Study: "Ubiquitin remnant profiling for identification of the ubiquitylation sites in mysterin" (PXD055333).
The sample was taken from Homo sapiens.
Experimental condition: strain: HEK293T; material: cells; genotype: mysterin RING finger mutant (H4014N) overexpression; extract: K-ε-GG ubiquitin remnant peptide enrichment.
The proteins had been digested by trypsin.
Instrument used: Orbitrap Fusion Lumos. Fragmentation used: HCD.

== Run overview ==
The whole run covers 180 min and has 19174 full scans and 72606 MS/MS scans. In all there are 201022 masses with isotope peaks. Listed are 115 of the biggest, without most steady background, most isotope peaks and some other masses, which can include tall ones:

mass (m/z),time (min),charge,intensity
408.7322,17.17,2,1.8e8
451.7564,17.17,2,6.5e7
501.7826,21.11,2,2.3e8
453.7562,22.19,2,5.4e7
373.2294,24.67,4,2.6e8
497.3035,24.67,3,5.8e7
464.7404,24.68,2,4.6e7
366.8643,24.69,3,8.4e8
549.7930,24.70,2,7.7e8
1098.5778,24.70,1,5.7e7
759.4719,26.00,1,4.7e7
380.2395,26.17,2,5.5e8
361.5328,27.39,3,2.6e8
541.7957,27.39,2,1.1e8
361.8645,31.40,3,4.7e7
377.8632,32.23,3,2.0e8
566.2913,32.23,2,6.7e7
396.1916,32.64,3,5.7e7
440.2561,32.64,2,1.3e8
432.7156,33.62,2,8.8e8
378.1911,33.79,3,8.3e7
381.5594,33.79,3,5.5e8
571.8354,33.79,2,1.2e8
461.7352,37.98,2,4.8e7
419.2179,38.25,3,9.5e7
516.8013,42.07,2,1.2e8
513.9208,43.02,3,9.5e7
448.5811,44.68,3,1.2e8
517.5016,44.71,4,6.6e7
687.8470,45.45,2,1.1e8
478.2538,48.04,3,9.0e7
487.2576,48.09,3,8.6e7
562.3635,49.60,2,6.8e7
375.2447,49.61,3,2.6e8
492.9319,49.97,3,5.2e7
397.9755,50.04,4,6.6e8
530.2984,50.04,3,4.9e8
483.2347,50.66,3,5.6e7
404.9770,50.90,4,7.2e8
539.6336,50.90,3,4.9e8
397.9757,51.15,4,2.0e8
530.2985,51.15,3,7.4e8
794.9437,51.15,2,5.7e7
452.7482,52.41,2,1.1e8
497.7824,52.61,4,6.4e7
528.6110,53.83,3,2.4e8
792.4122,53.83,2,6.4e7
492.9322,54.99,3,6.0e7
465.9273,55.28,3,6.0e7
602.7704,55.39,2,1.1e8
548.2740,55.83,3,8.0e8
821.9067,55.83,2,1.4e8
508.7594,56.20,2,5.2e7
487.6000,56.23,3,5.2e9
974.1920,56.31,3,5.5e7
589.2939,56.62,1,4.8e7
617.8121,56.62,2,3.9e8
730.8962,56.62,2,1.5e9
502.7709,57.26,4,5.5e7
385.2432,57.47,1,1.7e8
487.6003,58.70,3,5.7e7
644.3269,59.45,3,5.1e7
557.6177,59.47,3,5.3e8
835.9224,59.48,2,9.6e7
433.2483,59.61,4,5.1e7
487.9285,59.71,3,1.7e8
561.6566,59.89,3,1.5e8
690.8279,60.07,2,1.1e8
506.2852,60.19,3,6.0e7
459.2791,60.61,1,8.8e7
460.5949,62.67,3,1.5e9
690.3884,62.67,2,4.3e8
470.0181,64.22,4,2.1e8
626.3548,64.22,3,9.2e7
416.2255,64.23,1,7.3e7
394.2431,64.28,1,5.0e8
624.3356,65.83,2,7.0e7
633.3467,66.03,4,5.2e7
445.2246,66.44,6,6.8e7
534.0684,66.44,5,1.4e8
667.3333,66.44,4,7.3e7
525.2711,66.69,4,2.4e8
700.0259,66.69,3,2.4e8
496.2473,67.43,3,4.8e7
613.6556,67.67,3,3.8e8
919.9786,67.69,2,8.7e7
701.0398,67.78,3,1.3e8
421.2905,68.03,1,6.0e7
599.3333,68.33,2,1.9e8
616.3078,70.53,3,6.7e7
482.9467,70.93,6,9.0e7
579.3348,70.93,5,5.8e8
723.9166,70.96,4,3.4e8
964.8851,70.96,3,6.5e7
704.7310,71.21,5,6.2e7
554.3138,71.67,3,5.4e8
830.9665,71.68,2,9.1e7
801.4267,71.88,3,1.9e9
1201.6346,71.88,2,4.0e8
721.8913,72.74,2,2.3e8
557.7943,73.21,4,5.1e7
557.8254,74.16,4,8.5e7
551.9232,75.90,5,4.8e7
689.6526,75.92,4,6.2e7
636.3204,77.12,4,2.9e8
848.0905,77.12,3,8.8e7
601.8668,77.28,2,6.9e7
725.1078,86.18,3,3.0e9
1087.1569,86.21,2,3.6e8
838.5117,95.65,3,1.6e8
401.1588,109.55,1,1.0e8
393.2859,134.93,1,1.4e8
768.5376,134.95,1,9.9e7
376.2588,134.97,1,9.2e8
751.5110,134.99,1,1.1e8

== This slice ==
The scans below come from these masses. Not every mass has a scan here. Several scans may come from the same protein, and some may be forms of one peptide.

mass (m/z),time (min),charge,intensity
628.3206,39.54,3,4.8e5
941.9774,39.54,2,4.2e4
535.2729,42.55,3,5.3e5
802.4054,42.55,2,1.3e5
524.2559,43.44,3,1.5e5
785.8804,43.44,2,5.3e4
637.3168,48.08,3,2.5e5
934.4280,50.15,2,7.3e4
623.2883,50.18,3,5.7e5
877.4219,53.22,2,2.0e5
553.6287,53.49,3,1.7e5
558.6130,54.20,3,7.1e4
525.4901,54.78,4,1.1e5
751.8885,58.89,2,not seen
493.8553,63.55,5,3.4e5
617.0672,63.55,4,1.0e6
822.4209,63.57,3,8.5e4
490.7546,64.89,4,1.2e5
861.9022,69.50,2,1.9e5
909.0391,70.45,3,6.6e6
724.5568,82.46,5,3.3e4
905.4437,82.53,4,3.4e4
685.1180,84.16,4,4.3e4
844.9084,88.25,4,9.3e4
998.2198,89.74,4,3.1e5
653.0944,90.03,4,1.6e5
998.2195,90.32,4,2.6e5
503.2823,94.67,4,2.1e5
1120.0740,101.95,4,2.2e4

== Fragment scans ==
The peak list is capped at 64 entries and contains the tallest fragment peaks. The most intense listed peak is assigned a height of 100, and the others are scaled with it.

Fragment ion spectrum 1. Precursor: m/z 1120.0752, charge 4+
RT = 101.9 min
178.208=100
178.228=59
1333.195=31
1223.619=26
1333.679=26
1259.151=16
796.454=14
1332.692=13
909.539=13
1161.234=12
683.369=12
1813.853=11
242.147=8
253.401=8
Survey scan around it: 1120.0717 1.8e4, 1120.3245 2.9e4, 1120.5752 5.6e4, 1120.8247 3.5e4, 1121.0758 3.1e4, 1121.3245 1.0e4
Candidate peptides:
* LAGLEQAILSPGQNSGNYFAPIPLEDHAENK[+114.0429]VDILEMLQK, 0.60
* something else, 0.40
Source protein: Eukaryotic translation initiation factor 4E transporter (EIF4ENIF1, Q9NRA8), if the peptide is right
Peaks accounted for: y22 2+ isotope (1333.195), y20 2+ (1223.619), y21 2+ (1259.151), b8 (796.454), y22 2+ (1332.692), b9 (909.539), y30 3+ (1161.234), b7 (683.369), b3 (242.147)

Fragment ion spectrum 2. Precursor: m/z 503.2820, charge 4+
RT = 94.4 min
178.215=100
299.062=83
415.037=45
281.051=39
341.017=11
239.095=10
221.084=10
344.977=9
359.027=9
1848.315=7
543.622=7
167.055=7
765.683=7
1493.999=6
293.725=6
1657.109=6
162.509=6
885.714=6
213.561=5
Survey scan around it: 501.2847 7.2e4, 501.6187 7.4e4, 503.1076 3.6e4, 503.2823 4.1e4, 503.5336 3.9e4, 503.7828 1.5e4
Candidate peptides: unknown

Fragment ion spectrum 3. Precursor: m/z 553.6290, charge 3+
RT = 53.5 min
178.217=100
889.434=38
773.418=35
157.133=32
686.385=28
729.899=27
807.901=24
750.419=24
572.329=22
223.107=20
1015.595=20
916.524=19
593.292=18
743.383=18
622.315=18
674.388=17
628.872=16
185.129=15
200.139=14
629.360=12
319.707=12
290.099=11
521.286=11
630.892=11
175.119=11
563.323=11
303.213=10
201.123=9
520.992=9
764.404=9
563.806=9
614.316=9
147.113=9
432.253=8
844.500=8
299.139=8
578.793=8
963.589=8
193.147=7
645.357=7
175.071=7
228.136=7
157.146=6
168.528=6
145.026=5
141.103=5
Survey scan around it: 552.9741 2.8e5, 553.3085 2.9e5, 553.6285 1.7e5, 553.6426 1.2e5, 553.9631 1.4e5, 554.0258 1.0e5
Candidate peptides:
* [+42.0106]-ASSDIQVK[+114.0429]ELEKR, 0.99
Source protein: Stathmin (STMN1, P16949)
Peaks accounted for: y12 2+ (773.418), y10 2+ (686.385), y11 2+ (729.899), y8 2+ (572.329), y7 (1015.595), y6 (916.524), y5 (674.388), y9 2+ (628.872), SSD internal (290.099), y1 (175.119), y8-H2O 2+ (563.323), y2 (303.213), y12-H2O 2+ (764.404), b10 2+ (614.316), y3 (432.253)

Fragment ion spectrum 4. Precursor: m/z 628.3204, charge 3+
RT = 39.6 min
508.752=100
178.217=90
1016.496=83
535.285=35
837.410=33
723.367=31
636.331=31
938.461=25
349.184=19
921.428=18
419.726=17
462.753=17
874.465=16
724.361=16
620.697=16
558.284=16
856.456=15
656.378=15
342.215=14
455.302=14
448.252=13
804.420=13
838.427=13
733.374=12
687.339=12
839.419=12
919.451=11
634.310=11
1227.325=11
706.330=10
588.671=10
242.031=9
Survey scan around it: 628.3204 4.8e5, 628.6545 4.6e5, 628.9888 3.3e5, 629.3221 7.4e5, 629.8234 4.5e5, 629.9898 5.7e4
Candidate peptides:
* K[+114.0429]VLGSSTSATNSTSVSSR, 0.99
Source protein: PCNA-associated factor (PCLAF, Q15004)
Peaks accounted for: y5 (535.285), y8 (837.410), y7 (723.367), y6 (636.331), y9 (938.461), y3 (349.184), y9-NH3 (921.428), b8 (874.465), b8-H2O (856.456), b2 (342.215), b3 (455.302), y4 (448.252), y7-NH3 (706.330)

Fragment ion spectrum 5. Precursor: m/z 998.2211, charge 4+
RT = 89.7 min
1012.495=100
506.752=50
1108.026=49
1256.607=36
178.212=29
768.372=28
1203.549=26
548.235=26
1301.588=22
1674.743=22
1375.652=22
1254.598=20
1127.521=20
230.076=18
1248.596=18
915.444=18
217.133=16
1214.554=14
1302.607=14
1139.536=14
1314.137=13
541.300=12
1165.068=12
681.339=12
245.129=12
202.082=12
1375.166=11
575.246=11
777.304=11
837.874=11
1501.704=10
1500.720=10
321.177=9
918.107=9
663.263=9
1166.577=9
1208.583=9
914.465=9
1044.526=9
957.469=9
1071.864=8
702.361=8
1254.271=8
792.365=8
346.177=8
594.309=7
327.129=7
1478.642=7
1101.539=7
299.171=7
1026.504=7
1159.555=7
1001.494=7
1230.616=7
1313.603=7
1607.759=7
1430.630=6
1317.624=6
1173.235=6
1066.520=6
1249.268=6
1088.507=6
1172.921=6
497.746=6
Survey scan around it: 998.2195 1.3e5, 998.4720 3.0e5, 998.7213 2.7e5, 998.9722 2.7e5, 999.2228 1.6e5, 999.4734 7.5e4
Candidate peptides:
* NDPFTSDPFTK[+114.0429]NPSLPSKLDPFESSDPFSSSSVSSK, 0.90
Source protein: Epidermal growth factor receptor substrate 15-like 1 (EPS15L1, Q9UBC2)
Peaks accounted for: y10 (1012.495), y10 2+ (506.752), y21 2+ (1108.026), y24 2+ (1256.607), y8 (768.372), PFTSD internal (548.235), y13 (1301.588), y16 (1674.743), y34 3+ isotope (1254.598), y11 (1127.521), b2 (230.076), y9 (915.444), PF-CO internal (217.133), y12 (1214.554), PSKLD internal (541.300), y7 (681.339), PF internal (245.129), a2 (202.082), b5 (575.246), b7 (777.304), y16 2+ (837.874), y3 (321.177), PFESSD internal (663.263), y29 3+ (1071.864), PFTK[+114.0429]N internal (702.361), y34 3+ (1254.271), PFT internal (346.177), y6 (594.309), b3 (327.129), b12 (1478.642), y14 (1430.630), y10-H2O 2+ (497.746)

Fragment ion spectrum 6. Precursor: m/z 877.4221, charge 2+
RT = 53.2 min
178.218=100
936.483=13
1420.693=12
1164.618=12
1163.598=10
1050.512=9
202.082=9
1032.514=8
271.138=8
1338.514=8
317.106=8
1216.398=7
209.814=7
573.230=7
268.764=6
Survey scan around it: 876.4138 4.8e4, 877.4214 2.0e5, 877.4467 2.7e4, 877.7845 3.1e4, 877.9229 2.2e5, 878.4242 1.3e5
Candidate peptides:
* LK[+114.0429]SSTSFANIQENSN, 0.90
Source protein: Osteopetrosis-associated transmembrane protein 1 (OSTM1, Q86WC4)
Peaks accounted for: b8 (936.483), b12 (1420.693), b10 (1163.598), b9 (1050.512), y2-H2O (202.082), b9-H2O (1032.514), y3-NH3 (317.106), y5-H2O (573.230)

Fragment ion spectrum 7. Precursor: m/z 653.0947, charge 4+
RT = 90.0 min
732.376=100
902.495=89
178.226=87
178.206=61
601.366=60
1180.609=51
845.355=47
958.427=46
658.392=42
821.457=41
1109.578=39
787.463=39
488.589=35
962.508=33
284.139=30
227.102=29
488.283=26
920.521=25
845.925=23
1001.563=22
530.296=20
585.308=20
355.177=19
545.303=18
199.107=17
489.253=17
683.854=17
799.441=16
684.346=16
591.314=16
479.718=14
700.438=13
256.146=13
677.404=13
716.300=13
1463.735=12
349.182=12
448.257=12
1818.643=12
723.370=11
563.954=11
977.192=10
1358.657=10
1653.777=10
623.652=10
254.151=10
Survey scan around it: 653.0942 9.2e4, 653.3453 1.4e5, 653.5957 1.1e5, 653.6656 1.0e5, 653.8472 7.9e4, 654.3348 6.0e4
Candidate peptides:
* KYPGVIYVPEPWAFYTLHVSSR, 0.99
Source protein: Ceroid-lipofuscinosis neuronal protein 6 (CLN6, Q9NWW5)
Peaks accounted for: y12 2+ (732.376), y10 (1180.609), b6 (658.392), b7 (821.457), y9 (1109.578), y12 3+ (488.589), y8 (962.508), b8 (920.521), PGVIY internal (530.296), y5 (585.308), PWA internal (355.177), b5 (545.303), y11 2+ (683.854), y7 (799.441), y12 (1463.735), y3 (349.182), y4 (448.257), y12-H2O 2+ (723.370), y14 3+ (563.954), PGV internal (254.151)
Probable co-eluting peptide: GHYTEGAELVDSVLDVVR/3 at m/z 653.67, with y4 (488.283), y5 (601.366), y6 (700.438), b7 (716.300), y7 (787.463), y8 (902.495), b9 (958.427), y9 (1001.563)

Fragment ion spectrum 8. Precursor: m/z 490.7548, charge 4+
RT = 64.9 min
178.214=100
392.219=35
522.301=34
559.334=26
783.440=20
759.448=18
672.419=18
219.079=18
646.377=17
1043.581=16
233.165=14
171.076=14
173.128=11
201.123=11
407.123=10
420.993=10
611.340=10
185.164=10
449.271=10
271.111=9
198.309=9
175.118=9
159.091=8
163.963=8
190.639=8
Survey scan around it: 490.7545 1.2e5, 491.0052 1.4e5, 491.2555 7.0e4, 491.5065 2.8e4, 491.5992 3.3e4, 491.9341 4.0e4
Candidate peptides:
* DMK[+114.0429]SNNIFLHEGLTVK, 0.60
* something else, 0.40
Source protein: RAF proto-oncogene serine/threonine-protein kinase (RAF1, P04049), if the peptide is right
Peaks accounted for: y7 2+ (392.219), y9 2+ (522.301), y7 (783.440), a2 (219.079), y6 (646.377), y9 (1043.581)

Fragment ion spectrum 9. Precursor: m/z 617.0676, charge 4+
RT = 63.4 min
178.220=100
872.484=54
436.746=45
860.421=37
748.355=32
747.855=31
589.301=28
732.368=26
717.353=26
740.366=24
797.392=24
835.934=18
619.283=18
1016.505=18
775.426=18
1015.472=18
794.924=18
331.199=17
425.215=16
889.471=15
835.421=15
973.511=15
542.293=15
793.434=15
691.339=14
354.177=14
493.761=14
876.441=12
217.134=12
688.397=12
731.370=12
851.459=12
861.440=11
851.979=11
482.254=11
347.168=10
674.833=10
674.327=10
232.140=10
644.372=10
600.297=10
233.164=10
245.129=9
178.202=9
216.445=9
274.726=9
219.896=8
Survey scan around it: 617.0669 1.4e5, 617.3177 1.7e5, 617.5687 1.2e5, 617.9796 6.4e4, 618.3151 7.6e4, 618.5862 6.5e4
Candidate peptides:
* K[+114.0429]GFGDPFSGKDPFVPSSAAKPSK, 0.90
Source protein: Epidermal growth factor receptor substrate 15-like 1 (EPS15L1, Q9UBC2)
Peaks accounted for: y9 (872.484), y9 2+ (436.746), b13 2+ isotope (748.355), b13 2+ (747.855), b14 2+ (797.392), b5 (619.283), y8 (775.426), y3 (331.199), PSSAAK internal (542.293), y7 (688.397), b12 2+ isotope (674.833), b12 2+ (674.327)

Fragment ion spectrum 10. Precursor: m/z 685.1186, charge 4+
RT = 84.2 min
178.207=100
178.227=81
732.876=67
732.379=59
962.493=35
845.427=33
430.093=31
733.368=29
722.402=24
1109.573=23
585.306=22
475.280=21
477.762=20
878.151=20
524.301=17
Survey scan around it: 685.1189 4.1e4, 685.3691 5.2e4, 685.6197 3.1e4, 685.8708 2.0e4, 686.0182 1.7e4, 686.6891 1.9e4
Relative to scan 7, the neutral mass is about 128.10 Da heavier. The peaks in common include scan 7's y5, y8, y9 and y12 2+.
Candidate peptides:
* KKYPGVIYVPEPWAFYTLHVSSR, 0.90
Source protein: Ceroid-lipofuscinosis neuronal protein 6 (CLN6, Q9NWW5)
Peaks accounted for: y12 2+ isotope (732.876), y12 2+ (732.379), y8 (962.493), y14 2+ (845.427), y9 (1109.573), y5 (585.306), b8 2+ (475.280)

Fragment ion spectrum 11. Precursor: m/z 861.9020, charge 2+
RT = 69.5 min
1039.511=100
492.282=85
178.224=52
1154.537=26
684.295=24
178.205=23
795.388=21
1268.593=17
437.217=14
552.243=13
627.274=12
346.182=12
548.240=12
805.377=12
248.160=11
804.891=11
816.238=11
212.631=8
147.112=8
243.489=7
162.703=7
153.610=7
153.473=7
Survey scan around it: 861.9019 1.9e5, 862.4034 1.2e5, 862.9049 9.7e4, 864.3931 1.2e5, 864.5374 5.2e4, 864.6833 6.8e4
Candidate peptides:
* [-17.0265]-QTK[+114.0429]NDPFTSDPFTK, 0.99
Source protein: Epidermal growth factor receptor substrate 15-like 1 (EPS15L1, Q9UBC2)
Peaks accounted for: y9 (1039.511), y4 (492.282), y10 (1154.537), b5 (684.295), y7 (795.388), b3-H2O (437.217), b4-NH3 (552.243), y2 (248.160), y1 (147.112)

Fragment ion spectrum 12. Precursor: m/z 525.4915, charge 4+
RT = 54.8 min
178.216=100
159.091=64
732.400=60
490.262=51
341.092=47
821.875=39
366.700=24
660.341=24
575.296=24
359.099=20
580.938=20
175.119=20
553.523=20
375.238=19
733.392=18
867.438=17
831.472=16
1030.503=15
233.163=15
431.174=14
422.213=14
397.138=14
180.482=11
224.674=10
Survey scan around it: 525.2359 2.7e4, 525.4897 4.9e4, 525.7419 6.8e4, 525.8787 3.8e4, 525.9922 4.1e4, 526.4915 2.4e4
Candidate peptides:
* ESC[+57.0215]VFHQGC[+57.0215]YVK[+114.0429]DLSR, 0.90
Source protein: Carboxy-terminal domain RNA polymerase II polypeptide A small phosphatase 2 (CTDSP2, O14595)
Peaks accounted for: y5 (732.400), y4 (490.262), y5 2+ (366.700), b3-H2O (359.099), y1 (175.119), y3 (375.238), y6 (831.472)

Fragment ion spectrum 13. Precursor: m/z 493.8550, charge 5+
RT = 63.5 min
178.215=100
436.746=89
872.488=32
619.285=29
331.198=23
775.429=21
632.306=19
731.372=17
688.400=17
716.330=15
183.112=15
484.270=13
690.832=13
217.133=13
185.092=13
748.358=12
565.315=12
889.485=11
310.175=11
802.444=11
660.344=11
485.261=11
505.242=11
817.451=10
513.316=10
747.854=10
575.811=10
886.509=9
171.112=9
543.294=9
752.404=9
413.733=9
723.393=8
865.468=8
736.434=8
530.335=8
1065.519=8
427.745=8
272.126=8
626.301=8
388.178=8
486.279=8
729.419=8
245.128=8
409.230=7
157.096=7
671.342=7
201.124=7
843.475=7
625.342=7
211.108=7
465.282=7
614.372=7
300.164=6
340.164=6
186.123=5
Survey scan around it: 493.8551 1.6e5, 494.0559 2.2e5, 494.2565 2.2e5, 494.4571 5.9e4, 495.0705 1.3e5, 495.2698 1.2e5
Same neutral mass as scan 9, in a different charge state and at about the same time. Shared peaks include that scan's b5, b13 2+, y3, y7, y8, y9 and y9 2+.
Candidate peptides:
* K[+114.0429]GFGDPFSGKDPFVPSSAAKPSK, 0.80
* KGFGDPFSGK[+114.0429]DPFVPSSAAKPSK, 0.05
These differ only in where the modification sits.
Source protein: Epidermal growth factor receptor substrate 15-like 1 (EPS15L1, Q9UBC2)
Peaks accounted for, assuming the first: y9 2+ (436.746), y9 (872.488), b5 (619.285), y3 (331.198), y8 (775.429), PFSGKD internal (632.306), y7 (688.400), b6 (716.330), b13 2+ isotope (748.358), b13 2+ (747.854), y5 (530.335), y9-H2O 2+ (427.745), PSS internal (272.126), y10 2+ (486.279), y3-H2O 2+ (157.096), y6 3+ (201.124), b2 (300.164)

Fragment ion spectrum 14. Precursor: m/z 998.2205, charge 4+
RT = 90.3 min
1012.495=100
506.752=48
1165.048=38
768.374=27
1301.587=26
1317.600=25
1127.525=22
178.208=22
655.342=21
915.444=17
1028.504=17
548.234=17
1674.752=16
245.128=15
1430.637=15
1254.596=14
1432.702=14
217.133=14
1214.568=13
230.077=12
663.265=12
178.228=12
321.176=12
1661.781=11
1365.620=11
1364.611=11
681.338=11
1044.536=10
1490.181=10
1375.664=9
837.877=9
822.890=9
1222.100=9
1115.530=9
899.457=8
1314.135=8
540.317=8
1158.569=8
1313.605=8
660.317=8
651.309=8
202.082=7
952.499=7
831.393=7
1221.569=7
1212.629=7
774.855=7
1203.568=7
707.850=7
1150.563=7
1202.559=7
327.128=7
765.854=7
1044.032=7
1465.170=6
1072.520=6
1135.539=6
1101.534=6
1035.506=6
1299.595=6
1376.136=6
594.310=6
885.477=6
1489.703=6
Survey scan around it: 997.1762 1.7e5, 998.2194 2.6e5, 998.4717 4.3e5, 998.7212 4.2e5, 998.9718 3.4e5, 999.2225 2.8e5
The same precursor as scan 5. A modification may sit on another residue here, which would move the fragments between the two sites. The peaks in common include that scan's y10, y10 2+, y11, y12, y13, y14, y16 and y16 2+.
Candidate peptides:
* NDPFTSDPFTKNPSLPSK[+114.0429]LDPFESSDPFSSSSVSSK, 0.90
Source protein: Epidermal growth factor receptor substrate 15-like 1 (EPS15L1, Q9UBC2)
Peaks accounted for: y10 (1012.495), y10 2+ (506.752), y21 2+ (1165.048), y8 (768.374), y13 (1301.587), y11 (1127.525), PSK[+114.0429]LD internal (655.342), y9 (915.444), PFTSD internal (548.234), y16 (1674.752), PF internal (245.128), y14 (1430.637), PF-CO internal (217.133), y12 (1214.568), b2 (230.077), PFESSD internal (663.265), y3 (321.176), b15 (1661.781), b12 isotope (1365.620), b12 (1364.611), y7 (681.338), y16 2+ (837.877), b15-NH3 2+ (822.890), LPSK[+114.0429] internal (540.317), b20 2+ (1158.569), y13 2+ (651.309), a2 (202.082), b15 2+ (831.393), y22 2+ (1221.569), b14 2+ (774.855), b3 (327.128), b14-H2O 2+ (765.854), b18-H2O 2+ (1035.506), y6 (594.310), b26 2+ (1489.703)

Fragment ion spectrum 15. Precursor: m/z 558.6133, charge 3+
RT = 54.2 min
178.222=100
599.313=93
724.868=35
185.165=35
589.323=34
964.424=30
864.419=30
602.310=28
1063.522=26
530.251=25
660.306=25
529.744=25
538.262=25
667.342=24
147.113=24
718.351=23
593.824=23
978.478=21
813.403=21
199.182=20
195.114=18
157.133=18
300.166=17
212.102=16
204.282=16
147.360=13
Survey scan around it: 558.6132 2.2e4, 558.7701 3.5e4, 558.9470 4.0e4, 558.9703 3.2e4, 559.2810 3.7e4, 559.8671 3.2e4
Candidate peptides:
* K[+114.0429]GEGLPNFDNNNIK, 0.90
Source protein: DnaJ homolog subfamily B member 11 (DNAJB11, Q9UBS4)
Peaks accounted for: b5 (599.313), y7 (864.419), y9-NH3 2+ isotope (530.251), y9-NH3 2+ (529.744), y9 2+ (538.262), y1 (147.113), b2 (300.166)

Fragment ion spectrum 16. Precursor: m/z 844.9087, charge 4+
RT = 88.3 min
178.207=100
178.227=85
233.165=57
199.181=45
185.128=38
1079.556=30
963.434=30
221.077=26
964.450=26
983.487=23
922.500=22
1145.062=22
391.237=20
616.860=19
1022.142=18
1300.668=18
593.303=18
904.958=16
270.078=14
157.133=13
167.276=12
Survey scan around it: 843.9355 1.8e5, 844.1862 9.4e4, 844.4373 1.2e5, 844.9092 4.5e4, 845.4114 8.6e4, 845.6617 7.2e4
Candidate peptides:
* ALLFSNNTQELHPDPFQTEDPFK[+114.0429]SDPFK, 0.60
* something else, 0.40
Source protein: Epidermal growth factor receptor substrate 15-like 1 (EPS15L1, Q9UBC2), if the peptide is right
Peaks accounted for: b2 (185.128), y8 (1079.556), y3 (391.237), y5 (593.303), a2 (157.133)

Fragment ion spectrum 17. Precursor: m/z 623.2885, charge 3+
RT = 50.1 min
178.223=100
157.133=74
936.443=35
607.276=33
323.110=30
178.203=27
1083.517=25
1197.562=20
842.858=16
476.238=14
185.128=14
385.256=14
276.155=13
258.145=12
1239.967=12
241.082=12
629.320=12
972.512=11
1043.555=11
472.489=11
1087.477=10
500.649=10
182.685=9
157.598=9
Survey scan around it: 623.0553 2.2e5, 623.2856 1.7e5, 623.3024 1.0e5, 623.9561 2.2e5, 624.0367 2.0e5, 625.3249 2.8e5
Candidate peptides:
* AIEENNNFSK[+114.0429]MAEEK, 0.85
* ALEENNNFSK[+114.0429]MAEEK, 0.15
The sequence fits with Ile and with Leu.
Source protein: Stathmin (STMN1, P16949) (or a close relative)
Peaks accounted for, assuming the first: a2 (157.133), y7 (936.443), y5 (607.276), y8 (1083.517), y9 (1197.562), y4 (476.238), b2 (185.128), y2 (276.155), y2-H2O (258.145)

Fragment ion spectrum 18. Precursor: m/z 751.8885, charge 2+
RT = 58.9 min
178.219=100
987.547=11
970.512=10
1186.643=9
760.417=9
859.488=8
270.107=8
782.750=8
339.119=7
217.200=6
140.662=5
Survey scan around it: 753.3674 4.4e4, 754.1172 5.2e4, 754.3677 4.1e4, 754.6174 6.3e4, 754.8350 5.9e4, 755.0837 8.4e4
Candidate peptides:
* [+42.0106]-ASSDIQVK[+114.0429]ELEK, 0.90
Source protein: Stathmin (STMN1, P16949)
Peaks accounted for: y7 (987.547), y7-NH3 (970.512), y5 (760.417), y6 (859.488), b3-H2O (270.107)

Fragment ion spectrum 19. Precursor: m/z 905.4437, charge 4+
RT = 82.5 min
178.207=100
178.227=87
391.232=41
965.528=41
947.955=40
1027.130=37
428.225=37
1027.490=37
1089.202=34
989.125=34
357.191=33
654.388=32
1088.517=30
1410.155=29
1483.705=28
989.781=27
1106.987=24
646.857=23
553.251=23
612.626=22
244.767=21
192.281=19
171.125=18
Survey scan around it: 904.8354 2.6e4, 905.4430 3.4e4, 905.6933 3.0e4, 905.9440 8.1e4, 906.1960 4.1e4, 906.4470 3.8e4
Candidate peptides:
* NK[+114.0429]ALLFSNNTQELHPDPFQTEDPFKSDPFK, 0.60
* something else, 0.40
Source protein: Epidermal growth factor receptor substrate 15-like 1 (EPS15L1, Q9UBC2), if the peptide is right
Peaks accounted for: y3 (391.232), y8 (965.528), y16 2+ (947.955), b3 (428.225), y25 3+ (989.125), b2 (357.191), b5 (654.388)

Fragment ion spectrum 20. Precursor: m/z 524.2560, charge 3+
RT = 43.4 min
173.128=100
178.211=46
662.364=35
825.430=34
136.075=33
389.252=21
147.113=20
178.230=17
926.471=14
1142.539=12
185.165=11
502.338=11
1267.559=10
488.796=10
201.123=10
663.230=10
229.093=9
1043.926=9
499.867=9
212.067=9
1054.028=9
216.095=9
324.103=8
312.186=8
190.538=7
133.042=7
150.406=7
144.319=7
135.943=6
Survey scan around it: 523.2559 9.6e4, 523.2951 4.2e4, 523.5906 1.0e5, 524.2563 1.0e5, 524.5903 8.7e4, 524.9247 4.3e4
Candidate peptides:
* SINNDTTYC[+57.0215]IK[+114.0429]K, 0.99
Source protein: Endoribonuclease LACTB2 (LACTB2, Q53H82)
Peaks accounted for: a2 (173.128), y4 (662.364), y5 (825.430), Y immonium (136.075), y2 (389.252), y1 (147.113), y6 (926.471), y8 (1142.539), y3 (502.338), b2 (201.123), NN internal (229.093), YC[+57.0215] internal (324.103), C(cam) immonium (133.042)

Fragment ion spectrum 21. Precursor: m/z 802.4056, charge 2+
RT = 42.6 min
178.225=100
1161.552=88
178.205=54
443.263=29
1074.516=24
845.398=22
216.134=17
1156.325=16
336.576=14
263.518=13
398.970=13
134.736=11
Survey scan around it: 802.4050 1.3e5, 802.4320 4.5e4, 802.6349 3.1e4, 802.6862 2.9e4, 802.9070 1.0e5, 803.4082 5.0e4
Candidate peptides:
* SLK[+114.0429]STQDEINQAR, 0.90
Source protein: Epidermal growth factor receptor substrate 15-like 1 (EPS15L1, Q9UBC2)
Peaks accounted for: y10 (1161.552), b3 (443.263), y9 (1074.516), y7 (845.398)

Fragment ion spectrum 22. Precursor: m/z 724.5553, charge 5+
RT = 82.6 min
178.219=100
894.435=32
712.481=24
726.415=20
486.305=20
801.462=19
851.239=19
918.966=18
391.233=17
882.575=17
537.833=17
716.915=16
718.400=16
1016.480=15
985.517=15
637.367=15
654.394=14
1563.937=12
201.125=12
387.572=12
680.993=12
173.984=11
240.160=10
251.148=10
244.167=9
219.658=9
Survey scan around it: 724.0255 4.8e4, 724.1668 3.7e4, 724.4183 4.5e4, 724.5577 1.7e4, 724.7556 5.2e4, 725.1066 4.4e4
Candidate peptides:
* NK[+114.0429]ALLFSNNTQELHPDPFQTEDPFKSDPFK, 0.60
* something else, 0.40
Source protein: Epidermal growth factor receptor substrate 15-like 1 (EPS15L1, Q9UBC2), if the peptide is right
Peaks accounted for: b6 (801.462), y3 (391.233), y17 2+ (1016.480), b8-NH3 (985.517), b5-NH3 (637.367), b5 (654.394)

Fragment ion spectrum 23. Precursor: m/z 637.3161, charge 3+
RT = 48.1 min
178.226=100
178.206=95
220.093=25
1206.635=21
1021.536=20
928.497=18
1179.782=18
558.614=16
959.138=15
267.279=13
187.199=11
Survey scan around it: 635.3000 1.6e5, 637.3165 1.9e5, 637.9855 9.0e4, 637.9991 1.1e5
Candidate peptides:
* RLK[+114.0429]SSTSFANIQENSN, 0.60
* something else, 0.40
Source protein: Osteopetrosis-associated transmembrane protein 1 (OSTM1, Q86WC4), if the peptide is right
Peaks accounted for: y2 (220.093), b10 (1206.635), b8 (1021.536)

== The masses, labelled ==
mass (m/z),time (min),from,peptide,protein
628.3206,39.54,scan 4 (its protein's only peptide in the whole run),K[+114.0429]VLGSSTSATNSTSVSSR,PCLAF (rests on one peptide)
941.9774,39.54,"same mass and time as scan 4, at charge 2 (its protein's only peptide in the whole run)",K[+114.0429]VLGSSTSATNSTSVSSR,PCLAF (rests on one peptide)
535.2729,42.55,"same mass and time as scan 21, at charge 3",SLK[+114.0429]STQDEINQAR,EPS15L1
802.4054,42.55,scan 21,SLK[+114.0429]STQDEINQAR,EPS15L1
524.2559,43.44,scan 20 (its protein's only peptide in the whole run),SINNDTTYC[+57.0215]IK[+114.0429]K,LACTB2 (rests on one peptide)
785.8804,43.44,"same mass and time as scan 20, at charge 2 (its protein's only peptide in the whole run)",SINNDTTYC[+57.0215]IK[+114.0429]K,LACTB2 (rests on one peptide)
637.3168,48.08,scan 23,RLK[+114.0429]SSTSFANIQENSN (uncertain),"OSTM1, if the peptide is right"
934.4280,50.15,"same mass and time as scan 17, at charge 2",AIEENNNFSK[+114.0429]MAEEK,STMN1 (or a close relative)
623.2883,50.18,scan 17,AIEENNNFSK[+114.0429]MAEEK,STMN1 (or a close relative)
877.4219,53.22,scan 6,LK[+114.0429]SSTSFANIQENSN,OSTM1
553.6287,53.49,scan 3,[+42.0106]-ASSDIQVK[+114.0429]ELEKR,STMN1
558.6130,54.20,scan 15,K[+114.0429]GEGLPNFDNNNIK,DNAJB11
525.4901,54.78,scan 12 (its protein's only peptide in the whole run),ESC[+57.0215]VFHQGC[+57.0215]YVK[+114.0429]DLSR,CTDSP2 (rests on one peptide)
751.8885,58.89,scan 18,[+42.0106]-ASSDIQVK[+114.0429]ELEK,STMN1
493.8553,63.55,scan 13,K[+114.0429]GFGDPFSGKDPFVPSSAAKPSK (site uncertain),EPS15L1
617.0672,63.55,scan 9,K[+114.0429]GFGDPFSGKDPFVPSSAAKPSK,EPS15L1
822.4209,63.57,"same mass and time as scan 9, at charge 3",K[+114.0429]GFGDPFSGKDPFVPSSAAKPSK,EPS15L1
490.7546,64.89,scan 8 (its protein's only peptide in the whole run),DMK[+114.0429]SNNIFLHEGLTVK (uncertain),"RAF1, if the peptide is right (rests on one peptide)"
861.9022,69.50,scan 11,[-17.0265]-QTK[+114.0429]NDPFTSDPFTK,EPS15L1
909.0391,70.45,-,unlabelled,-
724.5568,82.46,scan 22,NK[+114.0429]ALLFSNNTQELHPDPFQTEDPFKSDPFK (uncertain),"EPS15L1, if the peptide is right"
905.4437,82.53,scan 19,NK[+114.0429]ALLFSNNTQELHPDPFQTEDPFKSDPFK (uncertain),"EPS15L1, if the peptide is right"
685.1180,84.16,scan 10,KKYPGVIYVPEPWAFYTLHVSSR,CLN6
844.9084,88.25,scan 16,ALLFSNNTQELHPDPFQTEDPFK[+114.0429]SDPFK (uncertain),"EPS15L1, if the peptide is right"
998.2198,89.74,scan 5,NDPFTSDPFTK[+114.0429]NPSLPSKLDPFESSDPFSSSSVSSK,EPS15L1
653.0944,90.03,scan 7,KYPGVIYVPEPWAFYTLHVSSR,CLN6
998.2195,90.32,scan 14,NDPFTSDPFTKNPSLPSK[+114.0429]LDPFESSDPFSSSSVSSK,EPS15L1
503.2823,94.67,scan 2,unlabelled,-
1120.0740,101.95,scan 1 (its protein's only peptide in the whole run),LAGLEQAILSPGQNSGNYFAPIPLEDHAENK[+114.0429]VDILEMLQK (uncertain),"EIF4ENIF1, if the peptide is right (rests on one peptide)"

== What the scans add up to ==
- Scans 3, 17 and 18: 3 peptides of Stathmin (STMN1, P16949). These scans cover residues 2-14 and 86-100 of its 149 residues. 1 of the peptides could also come from a close relative.
- Scans 5, 9, 11, 13, 14 and 21: 4 peptides of Epidermal growth factor receptor substrate 15-like 1 (EPS15L1, Q9UBC2). These scans cover residues 532-544, 681-719 and 829-851 of its 864 residues. Scans 16, 19 and 22 may belong here too.
- Scans 7 and 10: 2 peptides of Ceroid-lipofuscinosis neuronal protein 6 (CLN6, Q9NWW5). These scans cover residues 288-310 of its 311 residues.